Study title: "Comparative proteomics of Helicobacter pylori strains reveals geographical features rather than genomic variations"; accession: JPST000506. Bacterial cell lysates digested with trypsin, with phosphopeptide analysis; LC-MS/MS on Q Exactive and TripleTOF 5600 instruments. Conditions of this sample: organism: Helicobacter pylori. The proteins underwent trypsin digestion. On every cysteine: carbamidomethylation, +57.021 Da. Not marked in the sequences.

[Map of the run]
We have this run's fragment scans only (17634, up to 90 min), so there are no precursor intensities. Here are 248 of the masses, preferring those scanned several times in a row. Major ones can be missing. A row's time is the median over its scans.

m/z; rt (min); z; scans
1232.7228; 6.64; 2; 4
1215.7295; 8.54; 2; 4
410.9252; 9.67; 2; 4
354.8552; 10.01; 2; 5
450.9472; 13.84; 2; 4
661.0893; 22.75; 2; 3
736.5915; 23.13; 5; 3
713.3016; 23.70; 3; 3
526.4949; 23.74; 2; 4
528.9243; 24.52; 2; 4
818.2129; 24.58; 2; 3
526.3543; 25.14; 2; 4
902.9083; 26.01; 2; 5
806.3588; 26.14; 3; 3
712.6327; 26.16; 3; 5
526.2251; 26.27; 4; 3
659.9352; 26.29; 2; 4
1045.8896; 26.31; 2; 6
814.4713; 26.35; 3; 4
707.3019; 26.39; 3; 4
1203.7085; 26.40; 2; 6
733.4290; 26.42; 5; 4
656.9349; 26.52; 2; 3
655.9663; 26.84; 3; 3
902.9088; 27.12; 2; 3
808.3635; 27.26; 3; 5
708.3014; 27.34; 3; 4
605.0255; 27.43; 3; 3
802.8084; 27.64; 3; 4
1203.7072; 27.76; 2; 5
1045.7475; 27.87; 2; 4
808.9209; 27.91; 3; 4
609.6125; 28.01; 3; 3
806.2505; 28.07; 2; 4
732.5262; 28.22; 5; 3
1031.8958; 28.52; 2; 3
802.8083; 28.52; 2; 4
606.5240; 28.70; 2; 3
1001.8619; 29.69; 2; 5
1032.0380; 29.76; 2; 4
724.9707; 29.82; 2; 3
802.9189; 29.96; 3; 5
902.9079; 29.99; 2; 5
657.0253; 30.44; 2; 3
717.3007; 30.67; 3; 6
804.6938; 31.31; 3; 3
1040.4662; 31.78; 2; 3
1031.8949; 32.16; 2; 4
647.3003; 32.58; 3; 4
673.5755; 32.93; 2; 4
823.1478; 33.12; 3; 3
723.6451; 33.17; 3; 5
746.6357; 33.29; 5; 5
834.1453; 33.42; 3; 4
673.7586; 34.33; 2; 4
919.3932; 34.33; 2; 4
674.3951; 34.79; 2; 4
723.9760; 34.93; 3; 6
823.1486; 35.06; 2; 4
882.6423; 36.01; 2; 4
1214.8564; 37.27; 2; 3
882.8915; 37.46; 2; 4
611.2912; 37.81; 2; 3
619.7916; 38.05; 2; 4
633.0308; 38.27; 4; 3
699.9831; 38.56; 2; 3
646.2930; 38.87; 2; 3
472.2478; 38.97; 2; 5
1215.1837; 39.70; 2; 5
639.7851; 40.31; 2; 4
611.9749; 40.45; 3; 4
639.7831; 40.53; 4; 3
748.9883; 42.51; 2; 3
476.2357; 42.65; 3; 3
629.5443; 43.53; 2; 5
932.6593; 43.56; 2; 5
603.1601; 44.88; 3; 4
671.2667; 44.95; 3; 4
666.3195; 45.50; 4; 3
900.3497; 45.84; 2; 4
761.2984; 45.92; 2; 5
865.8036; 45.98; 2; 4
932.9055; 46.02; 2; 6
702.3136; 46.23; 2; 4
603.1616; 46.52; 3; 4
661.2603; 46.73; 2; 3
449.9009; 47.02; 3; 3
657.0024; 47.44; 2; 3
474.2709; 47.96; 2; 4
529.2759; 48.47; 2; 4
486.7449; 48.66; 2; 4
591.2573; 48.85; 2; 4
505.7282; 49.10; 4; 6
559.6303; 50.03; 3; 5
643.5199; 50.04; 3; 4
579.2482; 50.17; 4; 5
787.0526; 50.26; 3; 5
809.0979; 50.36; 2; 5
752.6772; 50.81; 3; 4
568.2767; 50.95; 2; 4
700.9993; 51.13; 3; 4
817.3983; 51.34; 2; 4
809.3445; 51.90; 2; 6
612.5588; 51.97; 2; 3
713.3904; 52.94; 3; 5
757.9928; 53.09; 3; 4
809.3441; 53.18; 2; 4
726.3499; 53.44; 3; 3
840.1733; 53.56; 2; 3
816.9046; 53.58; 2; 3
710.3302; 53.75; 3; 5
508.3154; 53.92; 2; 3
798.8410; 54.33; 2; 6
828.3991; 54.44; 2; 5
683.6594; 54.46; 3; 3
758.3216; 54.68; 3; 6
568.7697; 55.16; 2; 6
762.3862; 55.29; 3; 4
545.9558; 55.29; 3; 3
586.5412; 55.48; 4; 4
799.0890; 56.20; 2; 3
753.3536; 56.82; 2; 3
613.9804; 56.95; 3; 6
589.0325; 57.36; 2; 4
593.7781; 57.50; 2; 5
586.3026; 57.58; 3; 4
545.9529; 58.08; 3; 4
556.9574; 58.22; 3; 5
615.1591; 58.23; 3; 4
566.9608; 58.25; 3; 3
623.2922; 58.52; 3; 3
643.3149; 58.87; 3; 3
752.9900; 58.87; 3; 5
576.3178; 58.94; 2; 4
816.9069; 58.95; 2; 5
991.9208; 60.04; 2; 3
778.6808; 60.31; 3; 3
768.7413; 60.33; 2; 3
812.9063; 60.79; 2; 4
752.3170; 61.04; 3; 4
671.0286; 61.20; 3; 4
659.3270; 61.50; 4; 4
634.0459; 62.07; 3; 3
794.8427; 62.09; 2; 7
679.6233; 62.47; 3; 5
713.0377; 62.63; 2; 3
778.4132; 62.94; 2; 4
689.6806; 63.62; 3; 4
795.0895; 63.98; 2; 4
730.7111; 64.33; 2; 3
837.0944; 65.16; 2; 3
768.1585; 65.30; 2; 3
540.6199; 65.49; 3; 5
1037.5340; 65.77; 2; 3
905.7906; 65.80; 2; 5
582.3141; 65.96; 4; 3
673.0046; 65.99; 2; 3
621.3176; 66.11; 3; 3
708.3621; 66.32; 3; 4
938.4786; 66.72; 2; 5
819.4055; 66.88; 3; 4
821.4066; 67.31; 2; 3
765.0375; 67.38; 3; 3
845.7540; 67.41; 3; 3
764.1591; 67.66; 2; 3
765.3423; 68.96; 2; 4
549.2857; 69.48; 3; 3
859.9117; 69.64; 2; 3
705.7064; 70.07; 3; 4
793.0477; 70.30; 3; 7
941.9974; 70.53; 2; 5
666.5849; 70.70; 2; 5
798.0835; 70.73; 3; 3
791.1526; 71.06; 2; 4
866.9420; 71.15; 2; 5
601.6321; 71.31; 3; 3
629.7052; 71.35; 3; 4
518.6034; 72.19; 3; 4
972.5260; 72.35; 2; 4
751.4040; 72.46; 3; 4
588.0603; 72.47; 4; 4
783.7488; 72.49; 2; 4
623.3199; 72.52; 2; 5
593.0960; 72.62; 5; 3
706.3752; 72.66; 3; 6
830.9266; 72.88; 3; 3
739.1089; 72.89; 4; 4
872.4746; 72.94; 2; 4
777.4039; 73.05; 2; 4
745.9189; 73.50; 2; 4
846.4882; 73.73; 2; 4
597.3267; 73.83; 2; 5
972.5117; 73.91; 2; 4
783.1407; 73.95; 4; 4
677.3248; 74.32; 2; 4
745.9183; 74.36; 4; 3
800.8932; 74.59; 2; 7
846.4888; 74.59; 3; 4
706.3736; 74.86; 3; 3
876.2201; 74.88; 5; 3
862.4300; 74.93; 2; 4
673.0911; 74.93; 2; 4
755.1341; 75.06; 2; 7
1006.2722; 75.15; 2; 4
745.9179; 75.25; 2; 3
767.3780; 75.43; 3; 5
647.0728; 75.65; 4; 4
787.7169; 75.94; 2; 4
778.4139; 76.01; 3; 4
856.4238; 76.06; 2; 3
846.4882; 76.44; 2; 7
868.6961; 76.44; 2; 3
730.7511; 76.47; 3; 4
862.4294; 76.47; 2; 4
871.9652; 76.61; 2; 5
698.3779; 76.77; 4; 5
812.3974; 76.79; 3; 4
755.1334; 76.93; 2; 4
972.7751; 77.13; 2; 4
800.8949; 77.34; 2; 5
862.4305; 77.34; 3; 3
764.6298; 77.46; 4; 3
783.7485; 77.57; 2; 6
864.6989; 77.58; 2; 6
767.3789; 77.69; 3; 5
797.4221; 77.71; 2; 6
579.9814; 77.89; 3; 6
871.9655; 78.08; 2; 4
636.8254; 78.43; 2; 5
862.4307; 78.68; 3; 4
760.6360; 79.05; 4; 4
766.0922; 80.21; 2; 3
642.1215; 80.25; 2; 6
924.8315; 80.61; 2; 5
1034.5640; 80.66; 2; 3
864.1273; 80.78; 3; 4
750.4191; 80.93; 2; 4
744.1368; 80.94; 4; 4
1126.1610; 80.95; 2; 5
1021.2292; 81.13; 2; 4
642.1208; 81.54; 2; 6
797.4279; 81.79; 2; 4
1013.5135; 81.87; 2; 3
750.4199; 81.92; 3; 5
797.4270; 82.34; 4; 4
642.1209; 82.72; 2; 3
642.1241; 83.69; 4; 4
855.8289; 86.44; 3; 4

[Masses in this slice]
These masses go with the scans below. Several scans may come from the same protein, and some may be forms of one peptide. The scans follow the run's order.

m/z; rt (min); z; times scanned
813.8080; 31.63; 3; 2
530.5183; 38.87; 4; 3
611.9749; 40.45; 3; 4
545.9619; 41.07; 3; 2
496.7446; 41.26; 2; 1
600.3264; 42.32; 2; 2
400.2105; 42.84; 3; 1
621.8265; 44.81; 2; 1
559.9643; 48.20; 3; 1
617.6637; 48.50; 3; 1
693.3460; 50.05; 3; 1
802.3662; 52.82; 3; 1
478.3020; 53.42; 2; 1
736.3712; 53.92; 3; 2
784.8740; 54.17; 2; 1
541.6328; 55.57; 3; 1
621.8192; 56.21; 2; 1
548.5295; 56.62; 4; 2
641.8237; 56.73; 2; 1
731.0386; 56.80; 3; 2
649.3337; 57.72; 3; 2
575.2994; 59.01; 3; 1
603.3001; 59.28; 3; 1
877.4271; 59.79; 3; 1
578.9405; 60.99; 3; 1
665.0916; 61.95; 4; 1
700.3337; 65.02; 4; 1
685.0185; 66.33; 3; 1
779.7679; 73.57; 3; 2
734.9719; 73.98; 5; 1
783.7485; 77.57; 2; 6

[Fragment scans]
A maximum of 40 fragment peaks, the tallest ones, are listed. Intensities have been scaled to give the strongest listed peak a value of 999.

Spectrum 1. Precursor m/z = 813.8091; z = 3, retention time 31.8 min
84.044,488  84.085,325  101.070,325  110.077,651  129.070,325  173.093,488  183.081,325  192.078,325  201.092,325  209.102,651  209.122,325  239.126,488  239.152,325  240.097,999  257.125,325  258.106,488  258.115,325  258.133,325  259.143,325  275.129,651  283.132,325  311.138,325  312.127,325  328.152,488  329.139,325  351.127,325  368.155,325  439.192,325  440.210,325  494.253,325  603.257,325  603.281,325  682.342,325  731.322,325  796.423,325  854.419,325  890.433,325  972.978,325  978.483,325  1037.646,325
Match: no reliable match

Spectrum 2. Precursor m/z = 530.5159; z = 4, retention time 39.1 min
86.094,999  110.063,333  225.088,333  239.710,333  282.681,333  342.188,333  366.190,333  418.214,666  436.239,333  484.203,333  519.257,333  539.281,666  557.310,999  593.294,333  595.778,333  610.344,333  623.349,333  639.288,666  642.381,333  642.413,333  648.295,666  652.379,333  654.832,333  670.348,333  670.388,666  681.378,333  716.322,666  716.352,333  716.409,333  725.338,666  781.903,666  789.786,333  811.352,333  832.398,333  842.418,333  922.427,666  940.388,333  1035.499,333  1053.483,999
Match: ERGITIATSHIEYETENR - secure, 99%
Explained peaks: y4 519.257 | y5 +E 648.295 | y6 +Y 811.352 | y7 +E 940.388 | y8 +I 1053.483 | y9²⁺ +H 595.778 | y10²⁺ +S 639.288 | y12²⁺ +AT 725.338 | y14²⁺ +TI 832.398 | b5 557.310 | b6 +I 670.388 | y12-H2O²⁺ 716.322 | b6-H2O 652.379 | b15-H2O²⁺ 842.418 | immonium L/I 86.094

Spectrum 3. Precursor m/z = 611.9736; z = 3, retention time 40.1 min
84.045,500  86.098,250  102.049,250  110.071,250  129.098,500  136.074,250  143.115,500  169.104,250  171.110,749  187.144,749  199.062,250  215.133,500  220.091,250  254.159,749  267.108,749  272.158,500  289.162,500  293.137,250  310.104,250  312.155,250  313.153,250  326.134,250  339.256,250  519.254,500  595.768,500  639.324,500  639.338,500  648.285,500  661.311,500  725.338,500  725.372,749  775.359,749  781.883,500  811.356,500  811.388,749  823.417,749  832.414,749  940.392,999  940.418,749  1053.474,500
Against scan 2, the neutral mass is about 285.14 Da lighter. The peaks in common include scan 2's y4, y5, y6, y7, y8, y9²⁺, y12²⁺ and y14²⁺.
Match: GITIATSHIEYETENR - secure, 99%
Explained peaks: y2 +NR 289.162 | y4 +TE 519.254 | y5 +E 648.285 | y6 +Y 811.356 | y7 +E 940.392 | y8 +I 1053.474 | y9²⁺ +H 595.768 | y12²⁺ +ATS 725.338 | y13²⁺ +I 781.883 | y14²⁺ +T 832.414 | b2 +GI 171.110 | b3 +T 272.158 | a2 143.115 | immonium L/I 86.098 | immonium H 110.071 | immonium Y 136.074

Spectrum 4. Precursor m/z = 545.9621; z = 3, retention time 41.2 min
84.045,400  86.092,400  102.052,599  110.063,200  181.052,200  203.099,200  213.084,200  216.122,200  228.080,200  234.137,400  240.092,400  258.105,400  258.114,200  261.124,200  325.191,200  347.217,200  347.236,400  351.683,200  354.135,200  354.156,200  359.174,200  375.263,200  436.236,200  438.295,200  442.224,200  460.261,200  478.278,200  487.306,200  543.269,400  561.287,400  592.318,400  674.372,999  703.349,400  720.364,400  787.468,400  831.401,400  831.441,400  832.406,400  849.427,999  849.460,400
Match: KTETTLIEQNMLSK - probable, 90%
Explained peaks: y3 +LSK 347.236 | y4 +M 478.278 | y5 +N 592.318 | y6 +Q 720.364 | y7 +E 849.427 | b5 561.287 | b6 +L 674.372 | b7 +I 787.468 | y4-H2O 460.261 | y6-NH3 703.349 | y6-H2O²⁺ 351.683 | y7-H2O 831.401 | y7-NH3 832.406 | b4-H2O 442.224 | b5-H2O 543.269 | immonium E-H2O 84.045

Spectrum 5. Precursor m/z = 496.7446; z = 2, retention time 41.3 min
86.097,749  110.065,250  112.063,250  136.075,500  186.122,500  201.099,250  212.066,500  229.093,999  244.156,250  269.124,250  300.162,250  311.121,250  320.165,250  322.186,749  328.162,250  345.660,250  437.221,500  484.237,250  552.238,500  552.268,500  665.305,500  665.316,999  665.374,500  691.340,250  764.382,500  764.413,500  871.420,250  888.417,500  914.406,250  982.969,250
Match: NNVIDDFR - secure, 99%
Explained peaks: y2 +FR 322.186 | y3 +D 437.221 | y4 +D 552.238 | y5 +I 665.316 | y6 +V 764.382 | b2 +NN 229.093 | b3 +V 328.162 | b2-NH3 212.066 | a2 201.099 | a3 300.162 | immonium L/I 86.097

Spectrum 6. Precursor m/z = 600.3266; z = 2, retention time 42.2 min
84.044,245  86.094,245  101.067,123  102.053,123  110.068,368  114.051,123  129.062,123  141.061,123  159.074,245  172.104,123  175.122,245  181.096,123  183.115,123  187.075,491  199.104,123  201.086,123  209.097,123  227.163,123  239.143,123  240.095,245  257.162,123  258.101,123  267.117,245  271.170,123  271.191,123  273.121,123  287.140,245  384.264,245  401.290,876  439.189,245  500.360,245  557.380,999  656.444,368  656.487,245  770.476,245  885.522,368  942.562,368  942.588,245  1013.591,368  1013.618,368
Match: GEAGDNVGVLLR - secure, 99%
Explained peaks: y1 +R 175.122 | y3 +LL 401.290 | y4 +V 500.360 | y5 +G 557.380 | y6 +V 656.444 | y7 +N 770.476 | y8 +D 885.522 | y9 +G 942.562 | y10 +A 1013.591 | b2 +GE 187.075 | y3-NH3 384.264 | b3-H2O 240.095 | a2 159.074 | immonium E-H2O 84.044 | immonium L/I 86.094

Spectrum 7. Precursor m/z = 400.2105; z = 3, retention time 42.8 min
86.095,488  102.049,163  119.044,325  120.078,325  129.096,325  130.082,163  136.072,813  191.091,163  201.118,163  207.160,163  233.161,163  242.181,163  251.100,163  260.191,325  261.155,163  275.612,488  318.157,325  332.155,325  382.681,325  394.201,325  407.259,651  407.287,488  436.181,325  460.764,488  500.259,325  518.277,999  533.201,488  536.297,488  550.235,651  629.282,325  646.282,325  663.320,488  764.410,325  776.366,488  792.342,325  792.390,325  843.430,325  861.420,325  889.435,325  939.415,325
Match: YDRDLEFLK - secure, 99%
Explained peaks: y2 +LK 260.191 | y3 +F 407.259 | y4 +E 536.297 | y6 +DL 764.410 | y7²⁺ +R 460.764 | y8²⁺ +D 518.277 | b4 550.235 | b4²⁺ 275.612 | b5 +L 663.320 | b5²⁺ 332.155 | b6 +E 792.342 | b7 +F 939.415 | y1-NH3 130.082 | y2-H2O 242.181 | b4-NH3 533.201 | b5-NH3 646.282 | a2 251.100 | p-H2O³⁺ 394.201 | int. FL-CO 233.161 | int. FL 261.155 | immonium L/I 86.095 | immonium F 120.078 | immonium Y 136.072

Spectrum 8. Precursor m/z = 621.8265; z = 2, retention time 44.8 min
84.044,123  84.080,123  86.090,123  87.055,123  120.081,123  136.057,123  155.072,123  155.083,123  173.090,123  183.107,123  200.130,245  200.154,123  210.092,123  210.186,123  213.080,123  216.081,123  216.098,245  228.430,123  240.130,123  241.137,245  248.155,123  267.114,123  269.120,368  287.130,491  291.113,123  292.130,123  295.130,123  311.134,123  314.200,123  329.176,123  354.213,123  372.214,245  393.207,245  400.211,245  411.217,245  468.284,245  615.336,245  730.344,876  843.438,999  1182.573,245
Match: ATNILN(+0.98)GFYTK - probable, 95%
Explained peaks: y2 +TK 248.155 | y3 +Y 411.217 | y6 +N(+0.98)GF 730.344 | y7 +L 843.438 | b2 +AT 173.090 | b3 +N 287.130 | b4 +I 400.211 | y3-H2O 393.207 | b2-H2O 155.083 | b3-H2O 269.120 | int. TN 216.098 | int. FY 311.134 | immonium K-NH3 84.080 | immonium N 87.055 | immonium F 120.081

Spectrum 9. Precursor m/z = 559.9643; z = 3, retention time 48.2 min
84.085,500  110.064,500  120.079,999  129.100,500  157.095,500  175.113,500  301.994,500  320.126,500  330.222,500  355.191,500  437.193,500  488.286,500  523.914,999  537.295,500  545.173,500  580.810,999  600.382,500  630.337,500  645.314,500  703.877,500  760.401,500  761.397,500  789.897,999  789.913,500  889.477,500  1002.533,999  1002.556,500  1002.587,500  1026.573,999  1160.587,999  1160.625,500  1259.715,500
Match: VGDFVSAIECRPLSK - secure, 99%
Explained peaks: y5 600.382 | y6 +C 760.401 | y8 +IE 1002.533 | y9²⁺ +A 537.295 | y10 +S 1160.625 | y10²⁺ 580.810 | y11²⁺ +V 630.337 | y12²⁺ +F 703.877 | y13²⁺ +D 761.397 | y14²⁺ +G 789.897 | b2 +VG 157.095 | a2 129.100 | int. GDF 320.126 | immonium F 120.079

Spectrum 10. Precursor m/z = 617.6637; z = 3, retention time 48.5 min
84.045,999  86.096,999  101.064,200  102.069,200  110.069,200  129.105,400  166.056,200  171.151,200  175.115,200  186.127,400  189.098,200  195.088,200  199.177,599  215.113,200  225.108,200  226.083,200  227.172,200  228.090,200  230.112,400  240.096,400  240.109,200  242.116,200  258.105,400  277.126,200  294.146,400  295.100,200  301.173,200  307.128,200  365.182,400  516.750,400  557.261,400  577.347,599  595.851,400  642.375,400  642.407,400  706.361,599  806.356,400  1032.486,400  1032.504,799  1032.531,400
Match: IIDRFESNGLEVIAM(+15.99)K - probable, 90%
Explained peaks: y2 +M(+15.99)K 294.146 | y3 +A 365.182 | y6 +EVI 706.361 | b2 +II 227.172 | b9 1032.504 | b9²⁺ 516.750 | y6-CH4SO 642.375 | a2 199.177 | immonium E-H2O 84.045 | immonium L/I 86.096

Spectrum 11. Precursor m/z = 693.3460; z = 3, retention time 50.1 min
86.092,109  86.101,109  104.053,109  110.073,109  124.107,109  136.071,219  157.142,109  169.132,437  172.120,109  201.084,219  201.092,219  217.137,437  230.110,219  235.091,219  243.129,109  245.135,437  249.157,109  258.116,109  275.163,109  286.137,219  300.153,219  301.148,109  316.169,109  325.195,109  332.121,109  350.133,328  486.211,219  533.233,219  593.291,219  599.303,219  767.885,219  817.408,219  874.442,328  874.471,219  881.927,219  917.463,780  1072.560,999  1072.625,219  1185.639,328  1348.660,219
Match: LMAEVDAYIPTPERDTEK - probable, 90%
Explained peaks: y7 874.442 | y10 +IPT 1185.639 | y11 +Y 1348.660 | y13²⁺ +DA 767.885 | y14²⁺ +V 817.408 | y15²⁺ +E 881.927 | y16²⁺ +A 917.463 | b2 +LM 245.135 | b3 +A 316.169 | a2 217.137 | immonium M 104.053

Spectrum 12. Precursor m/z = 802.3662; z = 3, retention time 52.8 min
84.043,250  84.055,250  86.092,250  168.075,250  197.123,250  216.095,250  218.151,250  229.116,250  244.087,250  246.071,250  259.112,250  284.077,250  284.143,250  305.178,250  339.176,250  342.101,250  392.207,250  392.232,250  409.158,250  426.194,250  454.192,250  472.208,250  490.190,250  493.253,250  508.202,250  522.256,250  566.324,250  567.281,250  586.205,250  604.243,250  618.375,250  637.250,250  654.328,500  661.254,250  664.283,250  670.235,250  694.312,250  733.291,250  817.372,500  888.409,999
Match: ELDNLSEESGNESIAYDFSSAK - probable, 90%
Explained peaks: y2 +AK 218.151 | y3 +S 305.178 | y4 +S 392.207 | y7 +YDF 817.372 | y8 +A 888.409 | b4 472.208 | y5-NH3 522.256 | b4-H2O 454.192 | b5-H2O 567.281 | immonium E-H2O 84.043

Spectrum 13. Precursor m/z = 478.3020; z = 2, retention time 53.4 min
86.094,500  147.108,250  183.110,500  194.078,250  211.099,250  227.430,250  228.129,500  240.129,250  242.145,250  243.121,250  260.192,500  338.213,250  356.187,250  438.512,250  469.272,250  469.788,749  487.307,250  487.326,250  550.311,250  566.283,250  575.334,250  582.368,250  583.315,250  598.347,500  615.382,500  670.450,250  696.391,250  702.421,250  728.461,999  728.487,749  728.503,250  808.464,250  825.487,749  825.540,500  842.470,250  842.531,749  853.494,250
Match: LNLQNLLK - secure, 98%
Explained peaks: y2 +LK 260.192 | y4 +NL 487.326 | y5 +Q 615.382 | y6 +L 728.461 | b2 +LN 228.129 | b4 +LQ 469.272 | b5 +N 583.315 | b6 +L 696.391 | y5-NH3 598.347 | y7-NH3 825.487 | b5-NH3 566.283 | p-NH3²⁺ 469.788 | int. NLQ 356.187 | immonium L/I 86.094

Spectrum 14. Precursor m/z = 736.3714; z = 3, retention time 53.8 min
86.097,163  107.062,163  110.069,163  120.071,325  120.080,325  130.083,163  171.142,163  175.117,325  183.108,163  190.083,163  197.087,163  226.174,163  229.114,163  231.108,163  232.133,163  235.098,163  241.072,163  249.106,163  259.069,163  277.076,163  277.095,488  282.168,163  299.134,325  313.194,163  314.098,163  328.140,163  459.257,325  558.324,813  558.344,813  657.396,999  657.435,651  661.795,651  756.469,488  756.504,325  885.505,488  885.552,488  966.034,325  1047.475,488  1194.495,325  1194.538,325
Match: M(+15.99)EEINREEFQEVVVNIGR - probable, 90%
Explained peaks: y1 +R 175.117 | y4 +NIG 459.257 | y5 +V 558.324 | y6 +V 657.396 | y7 +V 756.469 | y8 +E 885.505 | b9 1194.495 | b2-H2O 259.069 | immonium L/I 86.097 | immonium F 120.080

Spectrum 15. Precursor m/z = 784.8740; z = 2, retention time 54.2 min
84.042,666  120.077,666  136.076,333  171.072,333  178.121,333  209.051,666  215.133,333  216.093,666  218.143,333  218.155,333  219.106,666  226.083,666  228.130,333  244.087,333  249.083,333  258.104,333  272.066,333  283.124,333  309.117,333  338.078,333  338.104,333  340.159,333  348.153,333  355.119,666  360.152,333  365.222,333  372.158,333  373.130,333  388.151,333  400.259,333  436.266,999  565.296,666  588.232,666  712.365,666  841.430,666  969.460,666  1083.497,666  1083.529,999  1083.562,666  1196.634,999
Match: ENELNQEFEAFAK - secure, 99%
Explained peaks: y3 +FAK 365.222 | y5 +EA 565.296 | y6 +F 712.365 | y8 +QE 969.460 | y9 +N 1083.497 | b2 +EN 244.087 | b3 +E 373.130 | b2-H2O 226.083 | b3-H2O 355.119 | a2 216.093 | int. FEA 348.153 | immonium F 120.077

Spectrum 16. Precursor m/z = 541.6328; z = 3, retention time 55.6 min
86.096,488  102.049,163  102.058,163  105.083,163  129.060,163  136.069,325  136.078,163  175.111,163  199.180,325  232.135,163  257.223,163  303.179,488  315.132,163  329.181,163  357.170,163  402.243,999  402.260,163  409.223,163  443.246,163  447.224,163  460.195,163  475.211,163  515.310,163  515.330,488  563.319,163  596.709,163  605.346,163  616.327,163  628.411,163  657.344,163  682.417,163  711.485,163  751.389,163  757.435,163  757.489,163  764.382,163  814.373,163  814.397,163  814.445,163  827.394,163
Match: SSSQLLYSEIIVAGR - probable, 90%
Explained peaks: y3 +AGR 303.179 | y4 +V 402.243 | y5 +I 515.330 | y6 +I 628.411 | b6 616.327 | int. SQL 329.181 | int. SEII 443.246 | immonium L/I 86.096 | immonium Y 136.078

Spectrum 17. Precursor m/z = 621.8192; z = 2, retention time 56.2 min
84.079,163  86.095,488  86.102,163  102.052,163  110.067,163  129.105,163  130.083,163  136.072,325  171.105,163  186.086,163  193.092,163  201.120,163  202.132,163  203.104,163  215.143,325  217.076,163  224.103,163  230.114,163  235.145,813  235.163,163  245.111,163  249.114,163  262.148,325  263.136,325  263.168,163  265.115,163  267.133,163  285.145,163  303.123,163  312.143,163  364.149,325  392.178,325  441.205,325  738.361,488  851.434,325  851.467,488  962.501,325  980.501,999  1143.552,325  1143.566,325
Match: VYELSEFLDK - probable, 90%
Explained peaks: y6 738.361 | y7 +L 851.467 | y8 +E 980.501 | y9 +Y 1143.552 | b2 +VY 263.136 | b3 +E 392.178 | y2-NH3 245.111 | y8-H2O 962.501 | a2 235.145 | int. LS 201.120 | int. SEF 364.149 | immonium K-NH3 84.079 | immonium L/I 86.095 | immonium Y 136.072

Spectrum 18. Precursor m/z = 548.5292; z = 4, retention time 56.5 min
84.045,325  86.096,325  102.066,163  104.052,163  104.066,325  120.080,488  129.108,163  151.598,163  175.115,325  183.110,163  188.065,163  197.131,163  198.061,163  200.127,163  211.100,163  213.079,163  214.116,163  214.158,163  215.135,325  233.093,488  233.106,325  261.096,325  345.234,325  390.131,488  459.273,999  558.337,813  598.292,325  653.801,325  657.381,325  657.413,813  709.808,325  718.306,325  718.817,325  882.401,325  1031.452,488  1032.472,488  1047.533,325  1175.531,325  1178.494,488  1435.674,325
Match: MEEINREEFQEVVVNIGR - probable, 90%
Explained peaks: y4 459.273 | y5 +V 558.337 | y6 +V 657.413 | b3 +MEE 390.131 | b8 1031.452 | b9 +F 1178.494 | b10²⁺ +Q 653.801 | b11²⁺ +E 718.306 | b11-NH3²⁺ 709.808 | a2 233.093 | immonium E-H2O 84.045 | immonium L/I 86.096 | immonium M 104.052 | immonium F 120.080

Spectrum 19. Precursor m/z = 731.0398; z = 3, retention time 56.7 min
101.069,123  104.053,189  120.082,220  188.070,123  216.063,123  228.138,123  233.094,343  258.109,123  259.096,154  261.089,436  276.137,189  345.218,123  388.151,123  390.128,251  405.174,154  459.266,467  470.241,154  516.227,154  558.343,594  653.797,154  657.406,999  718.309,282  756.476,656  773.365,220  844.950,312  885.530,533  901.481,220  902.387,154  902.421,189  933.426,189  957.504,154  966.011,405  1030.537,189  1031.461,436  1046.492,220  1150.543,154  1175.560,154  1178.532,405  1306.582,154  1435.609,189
Same neutral mass as scan 18, at another charge and at about the same time. Recurring here: scan 18's b3, b8, b10²⁺, b11²⁺, y4, y5 and y6.
Match: MEEINREEFQEVVVNIGR - secure, 99%
Explained peaks: y3 +IGR 345.218 | y4 +N 459.266 | y5 +V 558.343 | y6 +V 657.406 | y7 +V 756.476 | y8 +E 885.530 | y14²⁺ 844.950 | y15²⁺ +I 901.481 | y16²⁺ +E 966.011 | y17²⁺ +E 1030.537 | b2 +ME 261.089 | b3 +E 390.128 | b6 +INR 773.365 | b7 +E 902.387 | b8 +E 1031.461 | b8²⁺ 516.227 | b9 +F 1178.532 | b10 +Q 1306.582 | b10²⁺ 653.797 | b11 +E 1435.609 | b11²⁺ 718.309 | y16-NH3²⁺ 957.504 | a2 233.094 | int. QE 258.109 | int. EE 259.096 | int. FQ 276.137 | immonium M 104.053 | immonium F 120.082

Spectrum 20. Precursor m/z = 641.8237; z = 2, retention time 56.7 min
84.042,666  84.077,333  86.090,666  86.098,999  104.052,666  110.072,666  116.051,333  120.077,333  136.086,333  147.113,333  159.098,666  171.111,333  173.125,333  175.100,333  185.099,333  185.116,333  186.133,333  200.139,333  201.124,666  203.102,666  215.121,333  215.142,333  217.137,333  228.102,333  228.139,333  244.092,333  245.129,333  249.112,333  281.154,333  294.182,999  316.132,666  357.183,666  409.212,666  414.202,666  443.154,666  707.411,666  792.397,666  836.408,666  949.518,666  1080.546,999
Match: TTMLENLADFK - secure, 99%
Explained peaks: y1 +K 147.113 | y2 +F 294.182 | y3 +D 409.212 | y7 836.408 | y8 +L 949.518 | y9 +M 1080.546 | b2 +TT 203.102 | b3-H2O 316.132 | int. NLAD 414.202 | immonium L/I 86.098 | immonium M 104.052

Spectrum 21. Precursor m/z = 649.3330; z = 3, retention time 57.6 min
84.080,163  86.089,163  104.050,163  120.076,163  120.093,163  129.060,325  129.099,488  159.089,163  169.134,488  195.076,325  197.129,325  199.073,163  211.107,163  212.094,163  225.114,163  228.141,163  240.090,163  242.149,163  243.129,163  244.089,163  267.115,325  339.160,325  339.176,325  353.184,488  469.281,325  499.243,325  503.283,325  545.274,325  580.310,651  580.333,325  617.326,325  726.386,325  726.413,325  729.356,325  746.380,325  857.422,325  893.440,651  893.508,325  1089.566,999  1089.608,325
Match: EQLQVQMPVFENELNK - probable, 90%
Explained peaks: y4 503.283 | y5 +N 617.326 | y6 +E 746.380 | y7 +F 893.440 | y9 +PV 1089.566 | y9²⁺ 545.274 | b4 499.243 | b6 +VQ 726.386 | b7 +M 857.422 | y6-NH3 729.356 | b3-H2O 353.184 | b5-H2O 580.310 | int. PV-CO 169.134 | int. PV 197.129 | int. QL 242.149 | int. QLQV 469.281 | immonium K-NH3 84.080 | immonium M 104.050

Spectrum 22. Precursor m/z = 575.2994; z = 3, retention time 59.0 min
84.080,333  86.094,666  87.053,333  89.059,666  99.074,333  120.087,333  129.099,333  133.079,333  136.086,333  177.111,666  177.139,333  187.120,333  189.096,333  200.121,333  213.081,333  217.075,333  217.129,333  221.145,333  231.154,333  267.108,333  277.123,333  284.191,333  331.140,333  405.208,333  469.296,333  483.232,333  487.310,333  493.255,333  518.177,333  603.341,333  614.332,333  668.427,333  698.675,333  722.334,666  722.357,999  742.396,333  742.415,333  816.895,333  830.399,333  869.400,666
Match: GLLAQMQLFNDTSSAK - probable, 90%
Explained peaks: y5 493.255 | y7 +ND 722.334 | y8 +F 869.400 | b6 614.332 | b7 +Q 742.396 | y9-NH3²⁺ 483.232 | immonium K-NH3 84.080 | immonium L/I 86.094

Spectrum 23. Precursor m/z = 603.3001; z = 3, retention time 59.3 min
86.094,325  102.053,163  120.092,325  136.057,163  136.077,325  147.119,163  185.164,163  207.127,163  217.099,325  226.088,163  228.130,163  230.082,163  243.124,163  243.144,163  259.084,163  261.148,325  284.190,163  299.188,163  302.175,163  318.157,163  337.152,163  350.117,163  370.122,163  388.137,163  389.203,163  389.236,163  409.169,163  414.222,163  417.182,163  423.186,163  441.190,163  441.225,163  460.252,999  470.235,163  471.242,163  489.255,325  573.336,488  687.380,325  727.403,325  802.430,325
Match: FSASLEEELDNIAQNK - uncertain, 60%
Explained peaks: y4 460.252 | y5 +I 573.336 | y6 +N 687.380 | y2-H2O 243.144 | b2-H2O 217.099 | int. EEE-H2O 370.122 | int. EEE 388.137 | immonium L/I 86.094

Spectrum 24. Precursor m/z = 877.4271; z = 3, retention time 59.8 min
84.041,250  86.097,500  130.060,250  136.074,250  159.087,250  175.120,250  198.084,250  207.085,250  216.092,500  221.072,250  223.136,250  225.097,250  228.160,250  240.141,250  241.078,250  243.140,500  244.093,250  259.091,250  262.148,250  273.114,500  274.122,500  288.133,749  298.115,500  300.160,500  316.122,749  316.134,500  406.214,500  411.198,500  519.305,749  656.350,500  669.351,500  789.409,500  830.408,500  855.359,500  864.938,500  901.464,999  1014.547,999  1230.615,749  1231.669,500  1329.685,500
Match: EWIEESQGVDGAVSEIASSHLCVK - probable, 90%
Explained peaks: y3 +CVK 406.214 | y4 +L 519.305 | y5 +H 656.350 | y7 +SS 830.408 | y8 +A 901.464 | y9 +I 1014.547 | y11 +SE 1230.615 | y12 +V 1329.685 | y17²⁺ 864.938 | b2 +EW 316.134 | b2-H2O 298.115 | b3-H2O 411.198 | a2 288.133 | int. DGA 244.093 | int. LC 274.122 | immonium L/I 86.097

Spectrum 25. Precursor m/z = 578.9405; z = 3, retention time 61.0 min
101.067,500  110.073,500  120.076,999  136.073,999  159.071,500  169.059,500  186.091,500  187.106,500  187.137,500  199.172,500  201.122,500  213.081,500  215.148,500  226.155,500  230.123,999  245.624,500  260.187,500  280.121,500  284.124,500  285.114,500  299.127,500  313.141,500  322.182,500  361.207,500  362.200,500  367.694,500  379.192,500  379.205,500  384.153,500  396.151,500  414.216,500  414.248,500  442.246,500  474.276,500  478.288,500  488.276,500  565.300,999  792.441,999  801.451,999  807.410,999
Match: YYGFFSYNGASVGFR - probable, 90%
Explained peaks: y2 +FR 322.182 | y3 +G 379.205 | y5 +SV 565.300 | y8 +NGA 807.410 | b3 +YYG 384.153 | immonium Y 136.073

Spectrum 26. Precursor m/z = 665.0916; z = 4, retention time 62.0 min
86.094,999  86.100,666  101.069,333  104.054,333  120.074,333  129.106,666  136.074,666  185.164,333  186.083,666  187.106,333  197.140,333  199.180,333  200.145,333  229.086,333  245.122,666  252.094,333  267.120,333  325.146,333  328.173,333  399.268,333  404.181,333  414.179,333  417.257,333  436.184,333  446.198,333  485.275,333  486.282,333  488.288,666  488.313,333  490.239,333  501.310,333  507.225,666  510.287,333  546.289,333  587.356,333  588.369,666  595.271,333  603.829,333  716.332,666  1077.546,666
Match: RFLASQMQDALFESQSVIVACEK - uncertain, 60%
Explained peaks: y3 +CEK 436.184 | y4 +A 507.225 | b3 +RFL 417.257 | immonium L/I 86.094 | immonium Q 101.069 | immonium M 104.054

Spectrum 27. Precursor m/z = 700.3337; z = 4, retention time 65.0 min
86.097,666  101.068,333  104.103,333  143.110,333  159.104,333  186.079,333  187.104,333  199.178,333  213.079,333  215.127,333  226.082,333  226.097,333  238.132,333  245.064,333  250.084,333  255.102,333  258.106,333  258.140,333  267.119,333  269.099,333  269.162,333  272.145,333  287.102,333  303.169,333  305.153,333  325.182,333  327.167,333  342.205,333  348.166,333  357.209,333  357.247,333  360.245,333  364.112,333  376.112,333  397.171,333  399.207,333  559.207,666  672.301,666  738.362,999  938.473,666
Match: CGGHFIQMEDEISGISVSLGASMSGTK - uncertain, 60%
Explained peaks: y10 938.473 | b5 559.207 | b6 +I 672.301 | immonium L/I 86.097

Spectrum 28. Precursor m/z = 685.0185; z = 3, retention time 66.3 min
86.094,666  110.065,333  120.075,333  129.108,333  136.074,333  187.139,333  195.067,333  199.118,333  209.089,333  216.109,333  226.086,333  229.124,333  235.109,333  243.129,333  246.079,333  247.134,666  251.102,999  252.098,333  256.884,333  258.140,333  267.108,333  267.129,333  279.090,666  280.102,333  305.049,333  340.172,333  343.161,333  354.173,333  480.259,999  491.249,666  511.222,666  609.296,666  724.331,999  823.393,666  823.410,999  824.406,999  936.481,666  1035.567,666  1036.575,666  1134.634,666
Match: DYIVANNEVVIVDEFTGR - probable, 90%
Explained peaks: y4 480.259 | y5 +E 609.296 | y6 +D 724.331 | y7 +V 823.393 | y8 +I 936.481 | y9 +V 1035.567 | y10 +V 1134.634 | b4 491.249 | a2 251.102 | int. NEV 343.161 | immonium L/I 86.094 | immonium Y 136.074 | y9 13C 1036.575

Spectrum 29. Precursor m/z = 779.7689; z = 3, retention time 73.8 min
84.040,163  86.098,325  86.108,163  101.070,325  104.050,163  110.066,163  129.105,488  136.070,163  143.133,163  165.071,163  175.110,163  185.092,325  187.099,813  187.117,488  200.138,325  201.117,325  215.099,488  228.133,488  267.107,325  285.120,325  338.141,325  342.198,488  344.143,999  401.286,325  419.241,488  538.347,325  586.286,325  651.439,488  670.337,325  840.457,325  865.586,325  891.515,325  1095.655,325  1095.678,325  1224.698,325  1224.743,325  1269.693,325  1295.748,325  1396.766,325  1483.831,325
Match: DVEIVAINSTAETETLLHLIR - secure, 99%
Explained peaks: y3 +LIR 401.286 | y4 +H 538.347 | y5 +L 651.439 | y9 1095.655 | y10 +E 1224.698 | y11 +A 1295.748 | y12 +T 1396.766 | y13 +S 1483.831 | b2 +DV 215.099 | b3 +E 344.143 | immonium L/I 86.098

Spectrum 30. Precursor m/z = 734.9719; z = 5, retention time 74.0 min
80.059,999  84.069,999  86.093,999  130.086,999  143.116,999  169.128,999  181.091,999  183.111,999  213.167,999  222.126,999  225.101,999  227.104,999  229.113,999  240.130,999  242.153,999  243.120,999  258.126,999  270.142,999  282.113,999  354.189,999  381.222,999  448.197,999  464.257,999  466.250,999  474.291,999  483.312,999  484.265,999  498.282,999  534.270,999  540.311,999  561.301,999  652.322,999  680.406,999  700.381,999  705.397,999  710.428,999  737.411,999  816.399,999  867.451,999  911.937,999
Match: not identified

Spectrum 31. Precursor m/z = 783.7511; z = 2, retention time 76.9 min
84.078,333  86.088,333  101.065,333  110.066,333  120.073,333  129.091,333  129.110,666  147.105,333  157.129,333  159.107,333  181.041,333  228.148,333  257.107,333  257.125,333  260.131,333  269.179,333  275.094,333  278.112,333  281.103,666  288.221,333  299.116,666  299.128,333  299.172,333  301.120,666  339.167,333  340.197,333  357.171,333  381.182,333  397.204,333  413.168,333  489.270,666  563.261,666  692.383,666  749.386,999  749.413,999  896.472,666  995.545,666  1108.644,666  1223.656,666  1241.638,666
Match: not identified

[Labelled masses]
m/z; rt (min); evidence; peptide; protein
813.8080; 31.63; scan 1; unknown; -
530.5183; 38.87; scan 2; ERGITIATSHIEYETENR; tuf
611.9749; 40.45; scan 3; GITIATSHIEYETENR; tuf
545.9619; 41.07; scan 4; KTETTLIEQNMLSK; HP_1588 (or a close relative)
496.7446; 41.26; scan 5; NNVIDDFR; a variant or close relative of hopG
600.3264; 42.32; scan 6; GEAGDNVGVLLR; tuf
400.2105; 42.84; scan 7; YDRDLEFLK; HP_1588 (or a close relative)
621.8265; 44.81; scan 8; ATNILN(+0.98)GFYTK; a variant or close relative of alpA
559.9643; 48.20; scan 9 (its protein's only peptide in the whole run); VGDFVSAIECRPLSK; rpsQ (rests on one peptide)
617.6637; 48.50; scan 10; IIDRFESNGLEVIAM(+15.99)K; a variant or close relative of ndk
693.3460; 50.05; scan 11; LMAEVDAYIPTPERDTEK; tuf
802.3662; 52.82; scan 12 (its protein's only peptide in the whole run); ELDNLSEESGNESIAYDFSSAK; a variant or close relative of sdaA (rests on one peptide)
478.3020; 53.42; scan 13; LNLQNLLK; a variant or close relative of Poly E-rich protein (A0ABD7CB17)
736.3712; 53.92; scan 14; M(+15.99)EEINREEFQEVVVNIGR; rpsE
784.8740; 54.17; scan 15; ENELNQEFEAFAK; ATP F0F1 synthase subunit B (A0ABD7CD05)
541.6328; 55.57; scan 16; SSSQLLYSEIIVAGR; ureH
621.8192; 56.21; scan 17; VYELSEFLDK; (Fe-S)-binding protein (A0AB37V004)
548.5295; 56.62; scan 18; MEEINREEFQEVVVNIGR; rpsE
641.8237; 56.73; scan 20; TTMLENLADFK; hypB
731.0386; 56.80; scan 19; MEEINREEFQEVVVNIGR; rpsE
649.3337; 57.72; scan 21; EQLQVQMPVFENELNK; a variant or close relative of ATP F0F1 synthase subunit B (A0ABD7CD05)
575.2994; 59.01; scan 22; GLLAQMQLFNDTSSAK; hopG
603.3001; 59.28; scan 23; FSASLEEELDNIAQNK (uncertain); topA, if the peptide is right
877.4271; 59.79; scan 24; EWIEESQGVDGAVSEIASSHLCVK; a variant or close relative of ureH
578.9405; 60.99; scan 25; YYGFFSYNGASVGFR; alpA
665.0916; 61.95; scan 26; RFLASQMQDALFESQSVIVACEK (uncertain); a variant or close relative of topA, if the peptide is right
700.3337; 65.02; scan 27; CGGHFIQMEDEISGISVSLGASMSGTK (uncertain); 2-oxoglutarate synthase subunit alpha (A0A7K1P0Y5), if the peptide is right
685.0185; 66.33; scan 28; DYIVANNEVVIVDEFTGR; secA
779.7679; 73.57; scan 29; DVEIVAINSTAETETLLHLIR; a variant or close relative of Glyceraldehyde-3-phosphate dehydrogenase (A0A1A9HC52)
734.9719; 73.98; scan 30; unknown; -
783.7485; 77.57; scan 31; unknown; -

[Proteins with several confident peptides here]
- Scans 2, 3, 6 and 11: 4 peptides of Elongation factor Tu (tuf, P56003). These scans cover residues 58-75, 197-214 and 274-285 of its 399 residues.
- Scans 4 and 7: 2 peptides of UPF0174 protein HP_1588 (HP_1588, O26107). These scans cover residues 5-13 and 102-115 of its 253 residues. Each could also come from a close relative.
- Scans 5 and 22: 2 peptides of Hop family outer membrane protein HopG (hopG, A0A7K1NYY5) or of its close relatives.
- Scans 8 and 25: 2 peptides of Adhesin (alpA, A0PAQ8) or of its close relatives.
- Scans 15 and 21: 2 peptides of ATP F0F1 synthase subunit B (HGK51_05410, A0ABD7CD05) or of its close relatives.
- Scans 16 and 24: 2 peptides of Urease accessory protein UreH (ureH, Q09067) or of its close relatives.